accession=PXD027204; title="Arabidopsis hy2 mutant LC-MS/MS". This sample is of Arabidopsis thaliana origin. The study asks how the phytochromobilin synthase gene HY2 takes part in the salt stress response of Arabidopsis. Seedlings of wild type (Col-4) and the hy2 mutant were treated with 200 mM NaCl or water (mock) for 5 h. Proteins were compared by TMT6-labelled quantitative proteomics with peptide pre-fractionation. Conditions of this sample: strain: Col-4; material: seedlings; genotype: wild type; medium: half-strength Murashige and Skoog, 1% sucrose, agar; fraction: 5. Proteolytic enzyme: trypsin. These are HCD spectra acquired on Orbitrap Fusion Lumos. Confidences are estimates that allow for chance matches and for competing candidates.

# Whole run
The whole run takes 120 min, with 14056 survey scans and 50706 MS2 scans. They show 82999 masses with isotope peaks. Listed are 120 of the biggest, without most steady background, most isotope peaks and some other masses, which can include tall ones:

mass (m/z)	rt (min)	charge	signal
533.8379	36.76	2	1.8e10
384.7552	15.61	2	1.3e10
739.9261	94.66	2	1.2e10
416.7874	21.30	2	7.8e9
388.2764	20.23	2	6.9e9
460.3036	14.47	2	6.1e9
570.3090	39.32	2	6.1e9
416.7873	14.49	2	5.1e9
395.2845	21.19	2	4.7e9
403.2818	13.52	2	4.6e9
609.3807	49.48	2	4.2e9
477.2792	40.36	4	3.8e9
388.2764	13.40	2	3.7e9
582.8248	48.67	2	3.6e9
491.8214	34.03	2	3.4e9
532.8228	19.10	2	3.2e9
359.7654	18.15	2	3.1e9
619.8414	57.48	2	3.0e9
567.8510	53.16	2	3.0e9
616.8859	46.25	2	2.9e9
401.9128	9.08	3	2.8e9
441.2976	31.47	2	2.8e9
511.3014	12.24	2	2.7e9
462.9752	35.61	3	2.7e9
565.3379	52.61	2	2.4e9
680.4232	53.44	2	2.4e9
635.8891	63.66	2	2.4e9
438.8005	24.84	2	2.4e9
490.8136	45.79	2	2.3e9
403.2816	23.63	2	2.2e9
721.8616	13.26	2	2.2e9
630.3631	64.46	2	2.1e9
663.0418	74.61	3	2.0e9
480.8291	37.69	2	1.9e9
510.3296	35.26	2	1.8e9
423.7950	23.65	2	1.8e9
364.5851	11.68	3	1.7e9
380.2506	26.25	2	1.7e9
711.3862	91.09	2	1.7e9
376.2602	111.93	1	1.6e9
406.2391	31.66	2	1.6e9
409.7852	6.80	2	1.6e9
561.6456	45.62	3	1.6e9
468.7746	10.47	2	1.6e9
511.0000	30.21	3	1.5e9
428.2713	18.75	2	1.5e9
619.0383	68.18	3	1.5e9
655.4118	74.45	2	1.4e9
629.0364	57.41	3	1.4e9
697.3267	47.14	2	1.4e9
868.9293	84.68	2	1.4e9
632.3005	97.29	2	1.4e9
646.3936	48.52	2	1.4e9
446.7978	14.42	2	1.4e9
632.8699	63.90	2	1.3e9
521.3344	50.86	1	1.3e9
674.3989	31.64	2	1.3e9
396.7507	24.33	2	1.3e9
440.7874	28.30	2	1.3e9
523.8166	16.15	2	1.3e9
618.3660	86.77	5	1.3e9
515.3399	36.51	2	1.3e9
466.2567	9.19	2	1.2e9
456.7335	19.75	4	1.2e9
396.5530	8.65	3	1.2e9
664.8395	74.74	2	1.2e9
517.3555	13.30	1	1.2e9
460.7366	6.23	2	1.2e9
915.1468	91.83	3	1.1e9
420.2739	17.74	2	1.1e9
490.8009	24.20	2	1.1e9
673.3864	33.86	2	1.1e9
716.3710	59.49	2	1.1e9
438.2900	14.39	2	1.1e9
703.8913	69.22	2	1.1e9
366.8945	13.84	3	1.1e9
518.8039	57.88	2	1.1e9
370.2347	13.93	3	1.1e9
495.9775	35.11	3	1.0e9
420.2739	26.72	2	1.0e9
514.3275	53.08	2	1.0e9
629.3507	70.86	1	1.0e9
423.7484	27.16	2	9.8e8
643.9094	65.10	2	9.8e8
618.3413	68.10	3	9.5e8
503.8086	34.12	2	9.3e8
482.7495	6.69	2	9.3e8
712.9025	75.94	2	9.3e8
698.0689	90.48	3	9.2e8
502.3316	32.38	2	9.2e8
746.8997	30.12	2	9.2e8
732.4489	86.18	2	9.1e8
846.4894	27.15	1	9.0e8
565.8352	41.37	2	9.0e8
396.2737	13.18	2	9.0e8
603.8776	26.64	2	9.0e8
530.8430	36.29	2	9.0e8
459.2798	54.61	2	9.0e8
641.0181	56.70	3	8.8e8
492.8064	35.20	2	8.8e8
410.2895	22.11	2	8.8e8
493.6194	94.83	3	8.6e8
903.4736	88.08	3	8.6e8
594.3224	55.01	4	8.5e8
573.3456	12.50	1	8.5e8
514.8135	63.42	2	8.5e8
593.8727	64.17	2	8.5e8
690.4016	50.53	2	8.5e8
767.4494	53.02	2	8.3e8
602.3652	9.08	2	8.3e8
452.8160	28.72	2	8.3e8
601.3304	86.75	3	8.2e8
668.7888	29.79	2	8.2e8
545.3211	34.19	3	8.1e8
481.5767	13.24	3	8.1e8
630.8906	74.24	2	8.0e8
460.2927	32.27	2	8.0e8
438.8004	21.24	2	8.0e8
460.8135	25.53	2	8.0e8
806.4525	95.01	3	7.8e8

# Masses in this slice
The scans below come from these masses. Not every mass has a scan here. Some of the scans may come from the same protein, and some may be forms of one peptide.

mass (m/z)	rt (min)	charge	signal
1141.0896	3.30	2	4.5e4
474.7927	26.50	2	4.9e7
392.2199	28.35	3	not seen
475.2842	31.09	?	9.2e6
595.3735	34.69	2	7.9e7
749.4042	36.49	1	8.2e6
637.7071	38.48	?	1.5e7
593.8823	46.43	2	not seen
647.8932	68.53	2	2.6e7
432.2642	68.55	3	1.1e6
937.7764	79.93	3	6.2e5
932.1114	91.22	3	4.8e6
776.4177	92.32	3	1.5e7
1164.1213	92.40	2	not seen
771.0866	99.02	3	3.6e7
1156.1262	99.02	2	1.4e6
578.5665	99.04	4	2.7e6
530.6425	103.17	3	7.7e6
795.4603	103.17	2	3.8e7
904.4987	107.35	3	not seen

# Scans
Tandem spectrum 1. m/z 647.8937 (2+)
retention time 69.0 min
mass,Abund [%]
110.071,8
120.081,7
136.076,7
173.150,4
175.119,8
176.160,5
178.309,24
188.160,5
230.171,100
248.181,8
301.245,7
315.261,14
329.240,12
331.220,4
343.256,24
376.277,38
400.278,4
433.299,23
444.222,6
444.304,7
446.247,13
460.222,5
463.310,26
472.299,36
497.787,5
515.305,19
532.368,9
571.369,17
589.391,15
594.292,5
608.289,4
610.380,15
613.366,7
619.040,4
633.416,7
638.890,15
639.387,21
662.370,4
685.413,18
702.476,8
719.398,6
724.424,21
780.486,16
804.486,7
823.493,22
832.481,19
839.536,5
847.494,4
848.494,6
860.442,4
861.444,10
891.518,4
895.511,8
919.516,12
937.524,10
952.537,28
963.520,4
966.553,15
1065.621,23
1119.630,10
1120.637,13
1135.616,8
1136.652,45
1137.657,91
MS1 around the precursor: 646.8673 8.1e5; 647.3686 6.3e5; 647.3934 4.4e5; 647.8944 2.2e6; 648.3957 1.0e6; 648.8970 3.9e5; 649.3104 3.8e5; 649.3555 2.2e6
Interpreted peaks: 376.277 (y1 +K[+229.1629]), 463.310 (y2 +S), 633.416 (y4 +GL), 780.486 (y5 +F), 895.511 (y6 +D), 966.553 (y7 +A), 329.240 (b1 +[+229.1629]-V), 400.278 (b2 +A), 515.305 (b3 +D), 662.370 (b4 +F), 719.398 (b5 +G), 832.481 (b6 +L), 919.516 (b7 +S), 301.245 (a1), 804.486 (a6), 891.518 (a7), 638.890 (prec-H2O 2+), 639.387 (prec-NH3 2+), 120.081 (imm F), 230.171 (whole tag)
Candidate: [+229.1629]-VADFGLSK[+229.1629] - probable, 90%; alternatively [+229.1629]-VADFGISK[+229.1629] - unlikely, 5%

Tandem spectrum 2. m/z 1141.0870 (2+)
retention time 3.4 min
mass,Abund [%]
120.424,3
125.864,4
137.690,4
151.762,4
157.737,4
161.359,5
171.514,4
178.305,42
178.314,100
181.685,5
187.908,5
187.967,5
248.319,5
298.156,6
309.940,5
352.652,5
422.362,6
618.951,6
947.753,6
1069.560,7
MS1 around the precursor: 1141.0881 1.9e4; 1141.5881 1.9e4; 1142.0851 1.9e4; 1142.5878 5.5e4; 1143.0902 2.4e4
Interpreted peaks: no assignments
Candidate: none found

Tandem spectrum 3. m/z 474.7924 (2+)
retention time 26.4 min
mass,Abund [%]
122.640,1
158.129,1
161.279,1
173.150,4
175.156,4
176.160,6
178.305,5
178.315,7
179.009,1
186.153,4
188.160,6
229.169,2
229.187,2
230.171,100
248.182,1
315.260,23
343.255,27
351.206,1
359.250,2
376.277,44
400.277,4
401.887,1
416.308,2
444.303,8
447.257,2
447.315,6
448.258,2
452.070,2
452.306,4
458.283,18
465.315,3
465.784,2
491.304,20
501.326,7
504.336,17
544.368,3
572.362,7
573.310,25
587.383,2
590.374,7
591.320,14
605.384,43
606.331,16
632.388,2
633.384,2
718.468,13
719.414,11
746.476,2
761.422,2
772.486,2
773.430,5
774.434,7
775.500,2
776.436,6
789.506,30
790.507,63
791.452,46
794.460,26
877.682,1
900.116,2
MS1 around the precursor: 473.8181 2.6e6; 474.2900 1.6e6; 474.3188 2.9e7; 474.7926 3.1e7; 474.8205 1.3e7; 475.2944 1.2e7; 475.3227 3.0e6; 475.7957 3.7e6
Interpreted peaks: no assignments
Candidate: no peptide assigned

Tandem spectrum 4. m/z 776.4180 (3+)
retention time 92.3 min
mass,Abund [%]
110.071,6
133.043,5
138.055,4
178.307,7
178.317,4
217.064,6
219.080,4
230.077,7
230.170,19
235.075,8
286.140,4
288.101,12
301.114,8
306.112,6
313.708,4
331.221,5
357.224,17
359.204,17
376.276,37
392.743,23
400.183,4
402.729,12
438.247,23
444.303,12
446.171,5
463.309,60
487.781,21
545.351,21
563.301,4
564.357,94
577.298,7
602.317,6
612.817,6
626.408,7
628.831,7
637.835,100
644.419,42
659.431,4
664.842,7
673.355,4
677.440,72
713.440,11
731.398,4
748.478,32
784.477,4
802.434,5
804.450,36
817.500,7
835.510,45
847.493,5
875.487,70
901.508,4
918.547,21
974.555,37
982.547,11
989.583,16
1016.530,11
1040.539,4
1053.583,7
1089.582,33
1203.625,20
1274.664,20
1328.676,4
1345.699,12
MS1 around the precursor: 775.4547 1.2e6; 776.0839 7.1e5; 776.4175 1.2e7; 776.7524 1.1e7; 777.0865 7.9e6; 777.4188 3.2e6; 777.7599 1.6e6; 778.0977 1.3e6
Interpreted peaks: 376.276 (y1 +K[+229.1629]), 463.309 (y2 +S), 564.357 (y3 +T), 677.440 (y4 +L), 748.478 (y5 +A), 835.510 (y6 +S), 982.547 (y7 +M[+15.9949]), 1053.583 (y8 +A), 331.221 (b1 +[+229.1629]-T), 444.303 (b2 +I), 545.351 (b3 +T), 644.419 (b4 +V), 804.450 (b5 +C[+57.0215]), 875.487 (b6 +A), 974.555 (b7 +V), 1089.582 (b8 +D), 1203.625 (b9 +N), 1274.664 (b10 +A), 1345.699 (b11 +A), 659.431 (y4-H2O), 817.500 (y6-H2O), 918.547 (y7-CH4SO), 989.583 (y8-CH4SO), 626.408 (b4-H2O), 1328.676 (b11-NH3), 847.493 (a6), 217.064 (int. M[+15.9949]S-H2O), 219.080 (int. AM[+15.9949]), 230.077 (int. DN), 235.075 (int. M[+15.9949]S), 286.140 (int. AVD), 288.101 (int. AM[+15.9949]S-H2O), 301.114 (int. DNA), 306.112 (int. AM[+15.9949]S), 400.183 (int. AVDN), 446.171 (int. C[+57.0215]AVD), 133.043 (imm C(cam)), 230.170 (whole tag)
Candidate: [+229.1629]-TITVC[+57.0215]AVDNAAM[+15.9949]SALTSK[+229.1629] - confident, 99%

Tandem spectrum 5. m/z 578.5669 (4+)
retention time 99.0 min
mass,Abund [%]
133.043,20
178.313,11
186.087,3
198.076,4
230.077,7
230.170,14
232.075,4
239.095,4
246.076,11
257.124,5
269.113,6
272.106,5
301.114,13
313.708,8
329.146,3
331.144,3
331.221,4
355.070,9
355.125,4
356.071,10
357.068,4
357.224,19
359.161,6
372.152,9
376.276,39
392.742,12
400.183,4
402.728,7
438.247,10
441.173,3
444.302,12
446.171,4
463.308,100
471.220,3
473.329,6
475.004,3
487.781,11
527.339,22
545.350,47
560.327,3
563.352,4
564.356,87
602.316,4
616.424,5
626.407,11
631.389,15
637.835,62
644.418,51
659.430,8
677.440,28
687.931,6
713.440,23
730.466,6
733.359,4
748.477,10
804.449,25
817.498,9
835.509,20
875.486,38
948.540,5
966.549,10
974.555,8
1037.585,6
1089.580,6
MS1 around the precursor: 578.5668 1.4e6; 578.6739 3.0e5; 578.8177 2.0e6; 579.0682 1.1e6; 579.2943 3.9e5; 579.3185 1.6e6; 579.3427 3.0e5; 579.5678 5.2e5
Relative to scan 4, this peptide measures about 15.99 Da lighter. Shared peaks include that scan's b7, b8, y1, y2, y3, y4, y5 and y6. Moved by the same mass: scan 4's y7 to 966.549, y8 to 1037.585.
Interpreted peaks: 376.276 (y1 +K[+229.1629]), 463.308 (y2 +S), 564.356 (y3 +T), 677.440 (y4 +L), 748.477 (y5 +A), 835.509 (y6 +S), 966.549 (y7 +M), 1037.585 (y8 +A), 331.221 (b1 +[+229.1629]-T), 444.302 (b2 +I), 545.350 (b3 +T), 644.418 (b4 +V), 804.449 (b5 +C[+57.0215]), 875.486 (b6 +A), 974.555 (b7 +V), 1089.580 (b8 +D), 659.430 (y4-H2O), 730.466 (y5-H2O), 817.498 (y6-H2O), 948.540 (y7-H2O), 527.339 (b3-H2O), 626.407 (b4-H2O), 616.424 (a4), 186.087 (int. NA), 230.077 (int. DN), 232.075 (int. C[+57.0215]A), 257.124 (int. NAA), 301.114 (int. DNA), 329.146 (int. VDN), 331.144 (int. VC[+57.0215]A), 372.152 (int. DNAA), 400.183 (int. AVDN), 446.171 (int. C[+57.0215]AVD), 133.043 (imm C(cam)), 230.170 (whole tag)
Candidate: [+229.1629]-TITVC[+57.0215]AVDNAAMSALTSK[+229.1629] - confident, 99%

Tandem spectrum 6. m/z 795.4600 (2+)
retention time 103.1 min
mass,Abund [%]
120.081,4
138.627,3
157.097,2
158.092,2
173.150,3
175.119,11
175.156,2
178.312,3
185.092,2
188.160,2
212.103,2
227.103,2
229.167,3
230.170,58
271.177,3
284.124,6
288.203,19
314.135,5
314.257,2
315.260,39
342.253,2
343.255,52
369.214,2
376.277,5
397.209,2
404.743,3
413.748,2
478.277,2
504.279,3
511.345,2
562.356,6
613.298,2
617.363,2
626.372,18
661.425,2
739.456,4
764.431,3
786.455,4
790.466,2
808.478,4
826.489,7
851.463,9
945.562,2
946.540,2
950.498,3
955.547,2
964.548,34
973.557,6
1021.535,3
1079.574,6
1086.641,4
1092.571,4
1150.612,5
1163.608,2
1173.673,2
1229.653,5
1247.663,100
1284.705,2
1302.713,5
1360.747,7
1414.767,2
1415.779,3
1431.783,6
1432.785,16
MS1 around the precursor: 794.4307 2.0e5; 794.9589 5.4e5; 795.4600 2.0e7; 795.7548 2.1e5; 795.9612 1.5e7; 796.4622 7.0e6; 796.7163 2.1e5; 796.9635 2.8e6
Interpreted peaks: 175.119 (y1 +R), 288.203 (y2 +L), 504.279 (y4 +SE), 617.363 (y5 +L), 764.431 (y6 +F), 851.463 (y7 +S), 964.548 (y8 +I), 1079.574 (y9 +D), 1150.612 (y10 +A), 1247.663 (y11 +P), 343.255 (b1 +[+229.1629]-L), 511.345 (b3 +PA), 626.372 (b4 +D), 739.456 (b5 +I), 826.489 (b6 +S), 973.557 (b7 +F), 1086.641 (b8 +L), 1173.673 (b9 +S), 1302.713 (b10 +E), 158.092 (y1-NH3), 271.177 (y2-NH3), 946.540 (y8-H2O), 1229.653 (y11-H2O), 808.478 (b6-H2O), 955.547 (b7-H2O), 1284.705 (b10-H2O), 315.260 (a1), 945.562 (a7), 786.455 (prec-H2O 2+), 284.124 (int. PAD), 397.209 (int. PADI), 120.081 (imm F), 230.170 (whole tag)
Candidate: [+229.1629]-LPADISFLSELR - confident, 99%

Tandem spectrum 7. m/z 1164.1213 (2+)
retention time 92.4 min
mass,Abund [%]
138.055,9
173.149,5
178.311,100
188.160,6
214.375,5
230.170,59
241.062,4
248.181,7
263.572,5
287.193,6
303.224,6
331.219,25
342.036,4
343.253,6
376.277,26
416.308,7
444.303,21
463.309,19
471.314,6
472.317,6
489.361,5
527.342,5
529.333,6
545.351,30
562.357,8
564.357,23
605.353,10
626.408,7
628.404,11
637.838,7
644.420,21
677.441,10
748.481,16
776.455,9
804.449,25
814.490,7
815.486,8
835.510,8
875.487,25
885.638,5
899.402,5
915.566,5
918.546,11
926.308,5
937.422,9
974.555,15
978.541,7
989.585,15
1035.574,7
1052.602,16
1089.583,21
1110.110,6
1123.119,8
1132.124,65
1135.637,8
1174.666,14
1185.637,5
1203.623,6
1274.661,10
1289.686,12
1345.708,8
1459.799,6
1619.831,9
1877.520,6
Same neutral mass as scan 4, at another charge and at about the same time. Recurring here: scan 4's b10, b11, y1, y2, y3, y4, y5 and y6.
Interpreted peaks: 376.277 (y1 +K[+229.1629]), 463.309 (y2 +S), 564.357 (y3 +T), 677.441 (y4 +L), 748.481 (y5 +A), 835.510 (y6 +S), 331.219 (b1 +[+229.1629]-T), 444.303 (b2 +I), 545.351 (b3 +T), 644.420 (b4 +V), 804.449 (b5 +C[+57.0215]), 875.487 (b6 +A), 974.555 (b7 +V), 1089.583 (b8 +D), 1203.623 (b9 +N), 1274.661 (b10 +A), 1345.708 (b11 +A), 918.546 (y7-CH4SO), 989.585 (y8-CH4SO), 1035.574 (y8-H2O), 1174.666 (y10-CH4SO), 1289.686 (y11-CH4SO), 1459.799 (y13-CH4SO), 1619.831 (y14-CH4SO), 527.342 (b3-H2O), 626.408 (b4-H2O), 303.224 (a1), 416.308 (a2), 776.455 (a5), 1132.124 (prec-CH4SO 2+), 230.170 (whole tag)
Candidate: [+229.1629]-TITVC[+57.0215]AVDNAAM[+15.9949]SALTSK[+229.1629] - confident, 99%

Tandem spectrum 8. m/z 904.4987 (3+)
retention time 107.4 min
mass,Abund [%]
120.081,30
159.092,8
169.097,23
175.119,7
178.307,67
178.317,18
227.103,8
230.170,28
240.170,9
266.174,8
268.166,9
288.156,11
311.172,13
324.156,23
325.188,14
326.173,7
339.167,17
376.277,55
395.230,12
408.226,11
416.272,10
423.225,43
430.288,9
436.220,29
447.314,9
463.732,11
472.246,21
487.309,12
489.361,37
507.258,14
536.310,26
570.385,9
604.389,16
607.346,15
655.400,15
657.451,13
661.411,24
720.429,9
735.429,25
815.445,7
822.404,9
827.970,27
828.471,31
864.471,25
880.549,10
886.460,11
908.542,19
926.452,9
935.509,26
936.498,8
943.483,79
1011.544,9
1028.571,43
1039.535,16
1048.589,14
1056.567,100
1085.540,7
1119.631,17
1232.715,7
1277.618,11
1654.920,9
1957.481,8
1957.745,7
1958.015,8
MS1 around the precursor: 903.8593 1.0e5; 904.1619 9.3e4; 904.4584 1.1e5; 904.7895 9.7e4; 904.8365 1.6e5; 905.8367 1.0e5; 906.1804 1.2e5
Interpreted peaks: 376.277 (y1 +K[+229.1629]), 489.361 (y2 +L), 604.389 (y3 +D), 735.429 (y4 +M), 864.471 (y5 +E), 935.509 (y6 +A), 1048.589 (y7 +L), 1119.631 (y8 +A), 1232.715 (y9 +L), 1654.920 (y13), 827.970 (y13 2+), 416.272 (b2 +[+229.1629]-SV), 487.309 (b3 +A), 886.460 (b7), 943.483 (b8 +G), 1056.567 (b9 +I), 926.452 (b8-NH3), 1039.535 (b9-NH3), 1028.571 (a9), 227.103 (int. PE), 268.166 (int. GIP), 324.156 (int. PPE), 326.173 (int. PEV), 423.225 (int. PPEV), 536.310 (int. PPEVL), 607.346 (int. PPEVLA), 230.170 (whole tag), 828.471 (y13 2+ M+1)
Candidate: [+229.1629]-SVAGNNNGIPPEVLALAEMDLK[+229.1629] as its M+1 isotope - confident, 99%

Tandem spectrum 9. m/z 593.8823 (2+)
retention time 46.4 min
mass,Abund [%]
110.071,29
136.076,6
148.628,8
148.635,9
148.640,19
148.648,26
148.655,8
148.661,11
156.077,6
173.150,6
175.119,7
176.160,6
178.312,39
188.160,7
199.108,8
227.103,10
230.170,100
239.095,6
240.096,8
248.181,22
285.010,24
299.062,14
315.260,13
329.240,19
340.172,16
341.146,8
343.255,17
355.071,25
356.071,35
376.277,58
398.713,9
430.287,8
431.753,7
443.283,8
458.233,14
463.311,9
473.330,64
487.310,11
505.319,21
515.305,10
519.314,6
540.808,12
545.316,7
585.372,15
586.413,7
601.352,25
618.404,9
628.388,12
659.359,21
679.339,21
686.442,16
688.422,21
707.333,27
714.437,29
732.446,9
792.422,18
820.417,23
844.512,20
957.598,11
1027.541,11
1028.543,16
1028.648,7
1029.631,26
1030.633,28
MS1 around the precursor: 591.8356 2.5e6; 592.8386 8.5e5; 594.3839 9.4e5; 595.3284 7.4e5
Interpreted peaks: 376.277 (y1 +K[+229.1629]), 473.330 (y2 +P), 586.413 (y3 +I), 844.512 (y6 +SGN), 343.255 (b1 +[+229.1629]-L), 430.287 (b2 +S), 487.310 (b3 +G), 601.352 (b4 +N), 714.437 (b5 +I), 315.260 (a1), 686.442 (a5), 585.372 (prec-NH3 2+), 230.170 (whole tag)
Candidate: [+229.1629]-LSGNIPK[+229.1629] - likely, 75%; alternatively [+229.1629]-ISGNIPK[+229.1629] - unlikely, 5%

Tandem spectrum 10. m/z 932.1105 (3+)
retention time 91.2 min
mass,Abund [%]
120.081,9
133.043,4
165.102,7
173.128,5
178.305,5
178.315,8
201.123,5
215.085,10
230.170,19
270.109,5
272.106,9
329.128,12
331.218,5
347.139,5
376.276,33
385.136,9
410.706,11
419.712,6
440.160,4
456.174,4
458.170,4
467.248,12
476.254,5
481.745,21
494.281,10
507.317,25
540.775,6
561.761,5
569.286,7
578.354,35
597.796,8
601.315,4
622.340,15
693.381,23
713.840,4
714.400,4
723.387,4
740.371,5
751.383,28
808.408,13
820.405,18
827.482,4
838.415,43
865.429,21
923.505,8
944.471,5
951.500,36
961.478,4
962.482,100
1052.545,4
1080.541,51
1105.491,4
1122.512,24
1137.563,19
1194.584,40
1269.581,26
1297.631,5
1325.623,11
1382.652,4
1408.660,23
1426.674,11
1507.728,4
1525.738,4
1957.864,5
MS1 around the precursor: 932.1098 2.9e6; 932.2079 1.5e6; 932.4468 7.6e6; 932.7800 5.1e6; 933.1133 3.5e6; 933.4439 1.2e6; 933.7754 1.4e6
Interpreted peaks: 376.276 (y1 +K[+229.1629]), 507.317 (y2 +M), 578.354 (y3 +A), 693.381 (y4 +D), 808.408 (y5 +D), 865.429 (y6 +G), 962.482 (y7 +P), 481.745 (y7 2+), 1122.512 (y8 +C[+57.0215]), 561.761 (y8 2+), 1269.581 (y9 +F), 331.218 (b1 +[+229.1629]-T), 494.281 (b2 +Y), 622.340 (b3 +Q), 751.383 (b4 +E), 838.415 (b5 +S), 951.500 (b6 +L), 1080.541 (b7 +E), 1137.563 (b8 +G), 1194.584 (b9 +G), 1325.623 (b10 +M), 1426.674 (b11 +T), 1525.738 (b12 +V), 944.471 (y7-H2O), 1105.491 (y8-NH3), 820.405 (b5-H2O), 1408.660 (b11-H2O), 1507.728 (b12-H2O), 723.387 (a4), 923.505 (a6), 1052.545 (a7), 1297.631 (a10), 173.128 (int. SL-CO), 201.123 (int. SL), 270.109 (int. PGD), 347.139 (int. GGMT), 385.136 (int. PGDD), 456.174 (int. PGDDA), 120.081 (imm F), 133.043 (imm C(cam)), 230.170 (whole tag)
Candidate: [+229.1629]-TYQESLEGGMTVFC[+57.0215]PGDDAMK[+229.1629] - confident, 99%

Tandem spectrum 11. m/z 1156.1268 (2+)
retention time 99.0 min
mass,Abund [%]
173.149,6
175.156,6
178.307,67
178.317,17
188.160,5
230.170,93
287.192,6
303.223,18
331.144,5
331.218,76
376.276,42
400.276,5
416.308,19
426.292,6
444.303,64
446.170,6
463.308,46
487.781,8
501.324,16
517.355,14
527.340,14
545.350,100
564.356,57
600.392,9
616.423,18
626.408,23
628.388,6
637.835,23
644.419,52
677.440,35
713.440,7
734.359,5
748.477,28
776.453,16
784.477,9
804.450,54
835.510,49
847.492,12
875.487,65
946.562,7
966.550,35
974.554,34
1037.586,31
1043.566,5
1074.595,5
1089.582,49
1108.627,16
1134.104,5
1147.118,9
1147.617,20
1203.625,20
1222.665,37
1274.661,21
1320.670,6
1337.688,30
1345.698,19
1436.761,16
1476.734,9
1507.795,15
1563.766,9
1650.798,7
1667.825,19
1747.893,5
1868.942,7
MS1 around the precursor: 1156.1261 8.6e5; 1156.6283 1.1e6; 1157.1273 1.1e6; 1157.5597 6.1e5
The same neutral mass as scan 5, in a different charge state and at about the same time. Shared peaks include that scan's y1, y2, y3, y4, y5, y6, y7 and y8.
Interpreted peaks: 376.276 (y1 +K[+229.1629]), 463.308 (y2 +S), 564.356 (y3 +T), 677.440 (y4 +L), 748.477 (y5 +A), 835.510 (y6 +S), 966.550 (y7 +M), 1037.586 (y8 +A), 1108.627 (y9 +A), 1222.665 (y10 +N), 1337.688 (y11 +D), 1436.761 (y12 +V), 1507.795 (y13 +A), 1667.825 (y14 +C[+57.0215]), 331.218 (b1 +[+229.1629]-T), 444.303 (b2 +I), 545.350 (b3 +T), 644.419 (b4 +V), 804.450 (b5 +C[+57.0215]), 875.487 (b6 +A), 974.554 (b7 +V), 1089.582 (b8 +D), 1203.625 (b9 +N), 1274.661 (b10 +A), 1345.698 (b11 +A), 1476.734 (b12 +M), 1563.766 (b13 +S), 1747.893 (b15 +AL), 1320.670 (y11-NH3), 1650.798 (y14-NH3), 426.292 (b2-H2O), 527.340 (b3-H2O), 626.408 (b4-H2O), 303.223 (a1), 416.308 (a2), 517.355 (a3), 616.423 (a4), 776.453 (a5), 847.492 (a6), 946.562 (a7), 1147.118 (prec-H2O 2+), 1147.617 (prec-NH3 2+), 331.144 (int. VC[+57.0215]A), 446.170 (int. C[+57.0215]AVD), 230.170 (whole tag)
Candidate: [+229.1629]-TITVC[+57.0215]AVDNAAMSALTSK[+229.1629] - confident, 99%

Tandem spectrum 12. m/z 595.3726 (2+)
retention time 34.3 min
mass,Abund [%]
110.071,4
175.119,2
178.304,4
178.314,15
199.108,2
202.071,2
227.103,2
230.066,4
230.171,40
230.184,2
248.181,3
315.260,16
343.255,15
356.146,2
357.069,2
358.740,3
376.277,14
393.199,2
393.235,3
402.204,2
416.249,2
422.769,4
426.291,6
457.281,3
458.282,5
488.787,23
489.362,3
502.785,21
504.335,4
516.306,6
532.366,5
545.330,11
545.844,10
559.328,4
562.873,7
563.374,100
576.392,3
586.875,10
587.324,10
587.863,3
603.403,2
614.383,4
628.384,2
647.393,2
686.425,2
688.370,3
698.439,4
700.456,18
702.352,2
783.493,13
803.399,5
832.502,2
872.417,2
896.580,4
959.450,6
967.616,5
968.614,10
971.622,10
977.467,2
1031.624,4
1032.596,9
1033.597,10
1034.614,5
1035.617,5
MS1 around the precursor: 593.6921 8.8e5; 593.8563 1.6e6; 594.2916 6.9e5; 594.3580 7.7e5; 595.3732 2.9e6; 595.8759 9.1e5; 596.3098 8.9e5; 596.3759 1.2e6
Interpreted peaks: no assignments
Candidate: no peptide assigned

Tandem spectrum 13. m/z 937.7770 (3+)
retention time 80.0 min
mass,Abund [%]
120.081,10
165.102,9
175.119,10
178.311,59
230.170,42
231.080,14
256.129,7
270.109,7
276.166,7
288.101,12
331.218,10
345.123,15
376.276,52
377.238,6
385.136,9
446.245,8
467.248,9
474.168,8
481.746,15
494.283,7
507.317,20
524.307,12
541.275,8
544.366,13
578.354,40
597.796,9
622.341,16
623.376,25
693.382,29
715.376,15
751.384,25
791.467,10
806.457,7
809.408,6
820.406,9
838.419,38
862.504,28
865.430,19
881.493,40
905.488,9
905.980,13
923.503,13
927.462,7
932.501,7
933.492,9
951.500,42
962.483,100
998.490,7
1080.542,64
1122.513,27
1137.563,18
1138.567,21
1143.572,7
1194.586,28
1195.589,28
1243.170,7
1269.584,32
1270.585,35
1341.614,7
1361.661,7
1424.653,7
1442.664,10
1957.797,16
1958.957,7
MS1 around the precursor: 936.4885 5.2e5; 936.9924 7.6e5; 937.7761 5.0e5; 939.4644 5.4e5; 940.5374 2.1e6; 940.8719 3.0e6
Interpreted peaks: 376.276 (y1 +K[+229.1629]), 507.317 (y2 +M), 578.354 (y3 +A), 693.382 (y4 +D), 865.430 (y6 +GD), 962.483 (y7 +P), 481.746 (y7 2+), 1122.513 (y8 +C[+57.0215]), 1269.584 (y9 +F), 331.218 (b1 +[+229.1629]-T), 494.283 (b2 +Y), 622.341 (b3 +Q), 751.384 (b4 +E), 838.419 (b5 +S), 951.500 (b6 +L), 1080.542 (b7 +E), 1137.563 (b8 +G), 1194.586 (b9 +G), 1341.614 (b10 +M[+15.9949]), 1442.664 (b11 +T), 820.406 (b5-H2O), 933.492 (b6-H2O), 1424.653 (b11-H2O), 923.503 (a6), 270.109 (int. PGD), 385.136 (int. PGDD), 120.081 (imm F), 230.170 (whole tag), 1138.567 (b8 M+1), 1195.589 (b9 M+1), 1270.585 (y9 M+1)
Candidate: [+229.1629]-TYQESLEGGM[+15.9949]TVFC[+57.0215]PGDDAMK[+229.1629] as its M+1 isotope - confident, 99%

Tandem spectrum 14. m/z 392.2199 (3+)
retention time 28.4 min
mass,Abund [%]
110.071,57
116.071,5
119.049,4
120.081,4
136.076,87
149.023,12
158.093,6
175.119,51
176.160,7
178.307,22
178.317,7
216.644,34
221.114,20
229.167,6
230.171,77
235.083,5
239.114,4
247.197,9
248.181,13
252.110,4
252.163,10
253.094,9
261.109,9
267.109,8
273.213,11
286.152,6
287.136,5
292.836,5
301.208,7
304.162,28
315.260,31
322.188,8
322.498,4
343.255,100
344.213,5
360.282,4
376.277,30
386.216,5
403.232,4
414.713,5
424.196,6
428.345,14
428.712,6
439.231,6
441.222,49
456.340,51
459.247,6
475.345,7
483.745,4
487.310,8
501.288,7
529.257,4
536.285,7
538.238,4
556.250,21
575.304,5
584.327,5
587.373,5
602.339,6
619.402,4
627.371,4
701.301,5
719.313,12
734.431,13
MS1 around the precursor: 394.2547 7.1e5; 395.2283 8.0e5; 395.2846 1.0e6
Interpreted peaks: 175.119 (y1 +R), 304.162 (y2 +E), 441.222 (y3 +H), 221.114 (y3 2+), 556.250 (y4 +D), 719.313 (y5 +Y), 343.255 (b1 +[+229.1629]-L), 456.340 (b2 +I), 619.402 (b3 +Y), 734.431 (b4 +D), 158.093 (y1-NH3), 286.152 (y2-H2O), 287.136 (y2-NH3), 424.196 (y3-NH3), 538.238 (y4-H2O), 701.301 (y5-H2O), 315.260 (a1), 428.345 (a2), 386.216 (prec-H2O 3+), 239.114 (int. HE-CO), 253.094 (int. DH), 267.109 (int. HE), 110.071 (imm H), 136.076 (imm Y), 230.171 (whole tag)
Candidate: [+229.1629]-LIYDHER - confident, 99%

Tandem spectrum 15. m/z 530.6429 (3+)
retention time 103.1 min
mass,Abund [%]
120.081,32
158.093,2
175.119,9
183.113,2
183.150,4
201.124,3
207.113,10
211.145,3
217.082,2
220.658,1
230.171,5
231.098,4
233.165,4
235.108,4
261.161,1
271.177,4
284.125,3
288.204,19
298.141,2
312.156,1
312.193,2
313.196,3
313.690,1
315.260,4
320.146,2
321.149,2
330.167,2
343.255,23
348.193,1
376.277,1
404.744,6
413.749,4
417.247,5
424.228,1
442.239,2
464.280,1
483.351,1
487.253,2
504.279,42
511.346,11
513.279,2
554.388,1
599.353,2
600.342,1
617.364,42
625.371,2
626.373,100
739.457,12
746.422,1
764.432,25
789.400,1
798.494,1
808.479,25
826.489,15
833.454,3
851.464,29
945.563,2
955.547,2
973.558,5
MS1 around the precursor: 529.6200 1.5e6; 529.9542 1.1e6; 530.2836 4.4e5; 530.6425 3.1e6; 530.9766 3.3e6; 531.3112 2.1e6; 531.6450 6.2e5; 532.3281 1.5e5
The same neutral mass as scan 6, in a different charge state and at about the same time. Recurring here: that scan's b6, b7, y1, y2, y4, y5, y6 and y7.
Interpreted peaks: 175.119 (y1 +R), 288.204 (y2 +L), 417.247 (y3 +E), 504.279 (y4 +S), 617.364 (y5 +L), 764.432 (y6 +F), 851.464 (y7 +S), 343.255 (b1 +[+229.1629]-L), 511.346 (b3 +PA), 626.373 (b4 +D), 739.457 (b5 +I), 826.489 (b6 +S), 973.558 (b7 +F), 158.093 (y1-NH3), 271.177 (y2-NH3), 487.253 (y4-NH3), 599.353 (y5-H2O), 600.342 (y5-NH3), 746.422 (y6-H2O), 833.454 (y7-H2O), 808.479 (b6-H2O), 955.547 (b7-H2O), 315.260 (a1), 483.351 (a3), 798.494 (a6), 945.563 (a7), 183.113 (int. IS-H2O), 201.124 (int. IS), 207.113 (int. SF-CO), 217.082 (int. SE), 233.165 (int. FL-CO), 235.108 (int. SF), 261.161 (int. FL), 284.125 (int. PAD), 312.156 (int. LSE-H2O), 330.167 (int. LSE), 348.193 (int. ISF), 120.081 (imm F), 230.171 (whole tag)
Candidate: [+229.1629]-LPADISFLSELR - confident, 99%

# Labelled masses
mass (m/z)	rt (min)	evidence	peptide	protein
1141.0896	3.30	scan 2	no label	-
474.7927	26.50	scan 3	no label	-
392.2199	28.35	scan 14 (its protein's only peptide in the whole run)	[+229.1629]-LIYDHER	IP5P3 (rests on one peptide)
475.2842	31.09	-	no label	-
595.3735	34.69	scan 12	no label	-
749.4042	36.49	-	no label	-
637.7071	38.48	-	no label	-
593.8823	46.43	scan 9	[+229.1629]-LSGNIPK[+229.1629] (uncertain)	HPCA1 (or a close relative), if the peptide is right
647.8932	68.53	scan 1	[+229.1629]-VADFGLSK[+229.1629]	HPCA1 (or a close relative)
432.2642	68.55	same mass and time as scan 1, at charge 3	[+229.1629]-VADFGLSK[+229.1629]	HPCA1 (or a close relative)
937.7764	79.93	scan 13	[+229.1629]-TYQESLEGGM[+15.9949]TVFC[+57.0215]PGDDAMK[+229.1629] as its M+1 isotope	FLA1
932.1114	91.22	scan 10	[+229.1629]-TYQESLEGGMTVFC[+57.0215]PGDDAMK[+229.1629]	FLA1
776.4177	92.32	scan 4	[+229.1629]-TITVC[+57.0215]AVDNAAM[+15.9949]SALTSK[+229.1629]	FLA1
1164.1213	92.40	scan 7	[+229.1629]-TITVC[+57.0215]AVDNAAM[+15.9949]SALTSK[+229.1629]	FLA1
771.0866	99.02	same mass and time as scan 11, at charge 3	[+229.1629]-TITVC[+57.0215]AVDNAAMSALTSK[+229.1629]	FLA1
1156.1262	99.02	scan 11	[+229.1629]-TITVC[+57.0215]AVDNAAMSALTSK[+229.1629]	FLA1
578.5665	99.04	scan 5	[+229.1629]-TITVC[+57.0215]AVDNAAMSALTSK[+229.1629]	FLA1
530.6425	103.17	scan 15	[+229.1629]-LPADISFLSELR	HPCA1
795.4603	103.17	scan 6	[+229.1629]-LPADISFLSELR	HPCA1
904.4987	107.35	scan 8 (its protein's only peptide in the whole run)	[+229.1629]-SVAGNNNGIPPEVLALAEMDLK[+229.1629] as its M+1 isotope	IP5P3 (rests on one peptide)

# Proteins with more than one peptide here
- Scans 1, 6 and 15: 2 peptides of Leucine-rich repeat receptor protein kinase HPCA1 (HPCA1, Q8GZ99). These scans cover residues 81-92 and 771-778 of its 953 residues. 1 of the peptides could also come from a close relative. Scan 9 may belong here too.
- Scans 4, 5, 7, 10, 11 and 13: 2 peptides of Fasciclin-like arabinogalactan protein 1 (FLA1, Q9FM65). These scans cover residues 58-75 and 212-232 of its 424 residues.
- Scans 8 and 14: 2 peptides of Type IV inositol polyphosphate 5-phosphatase 3 (IP5P3, Q8H0Z6). These scans cover residues 376-397 and 509-515 of its 664 residues.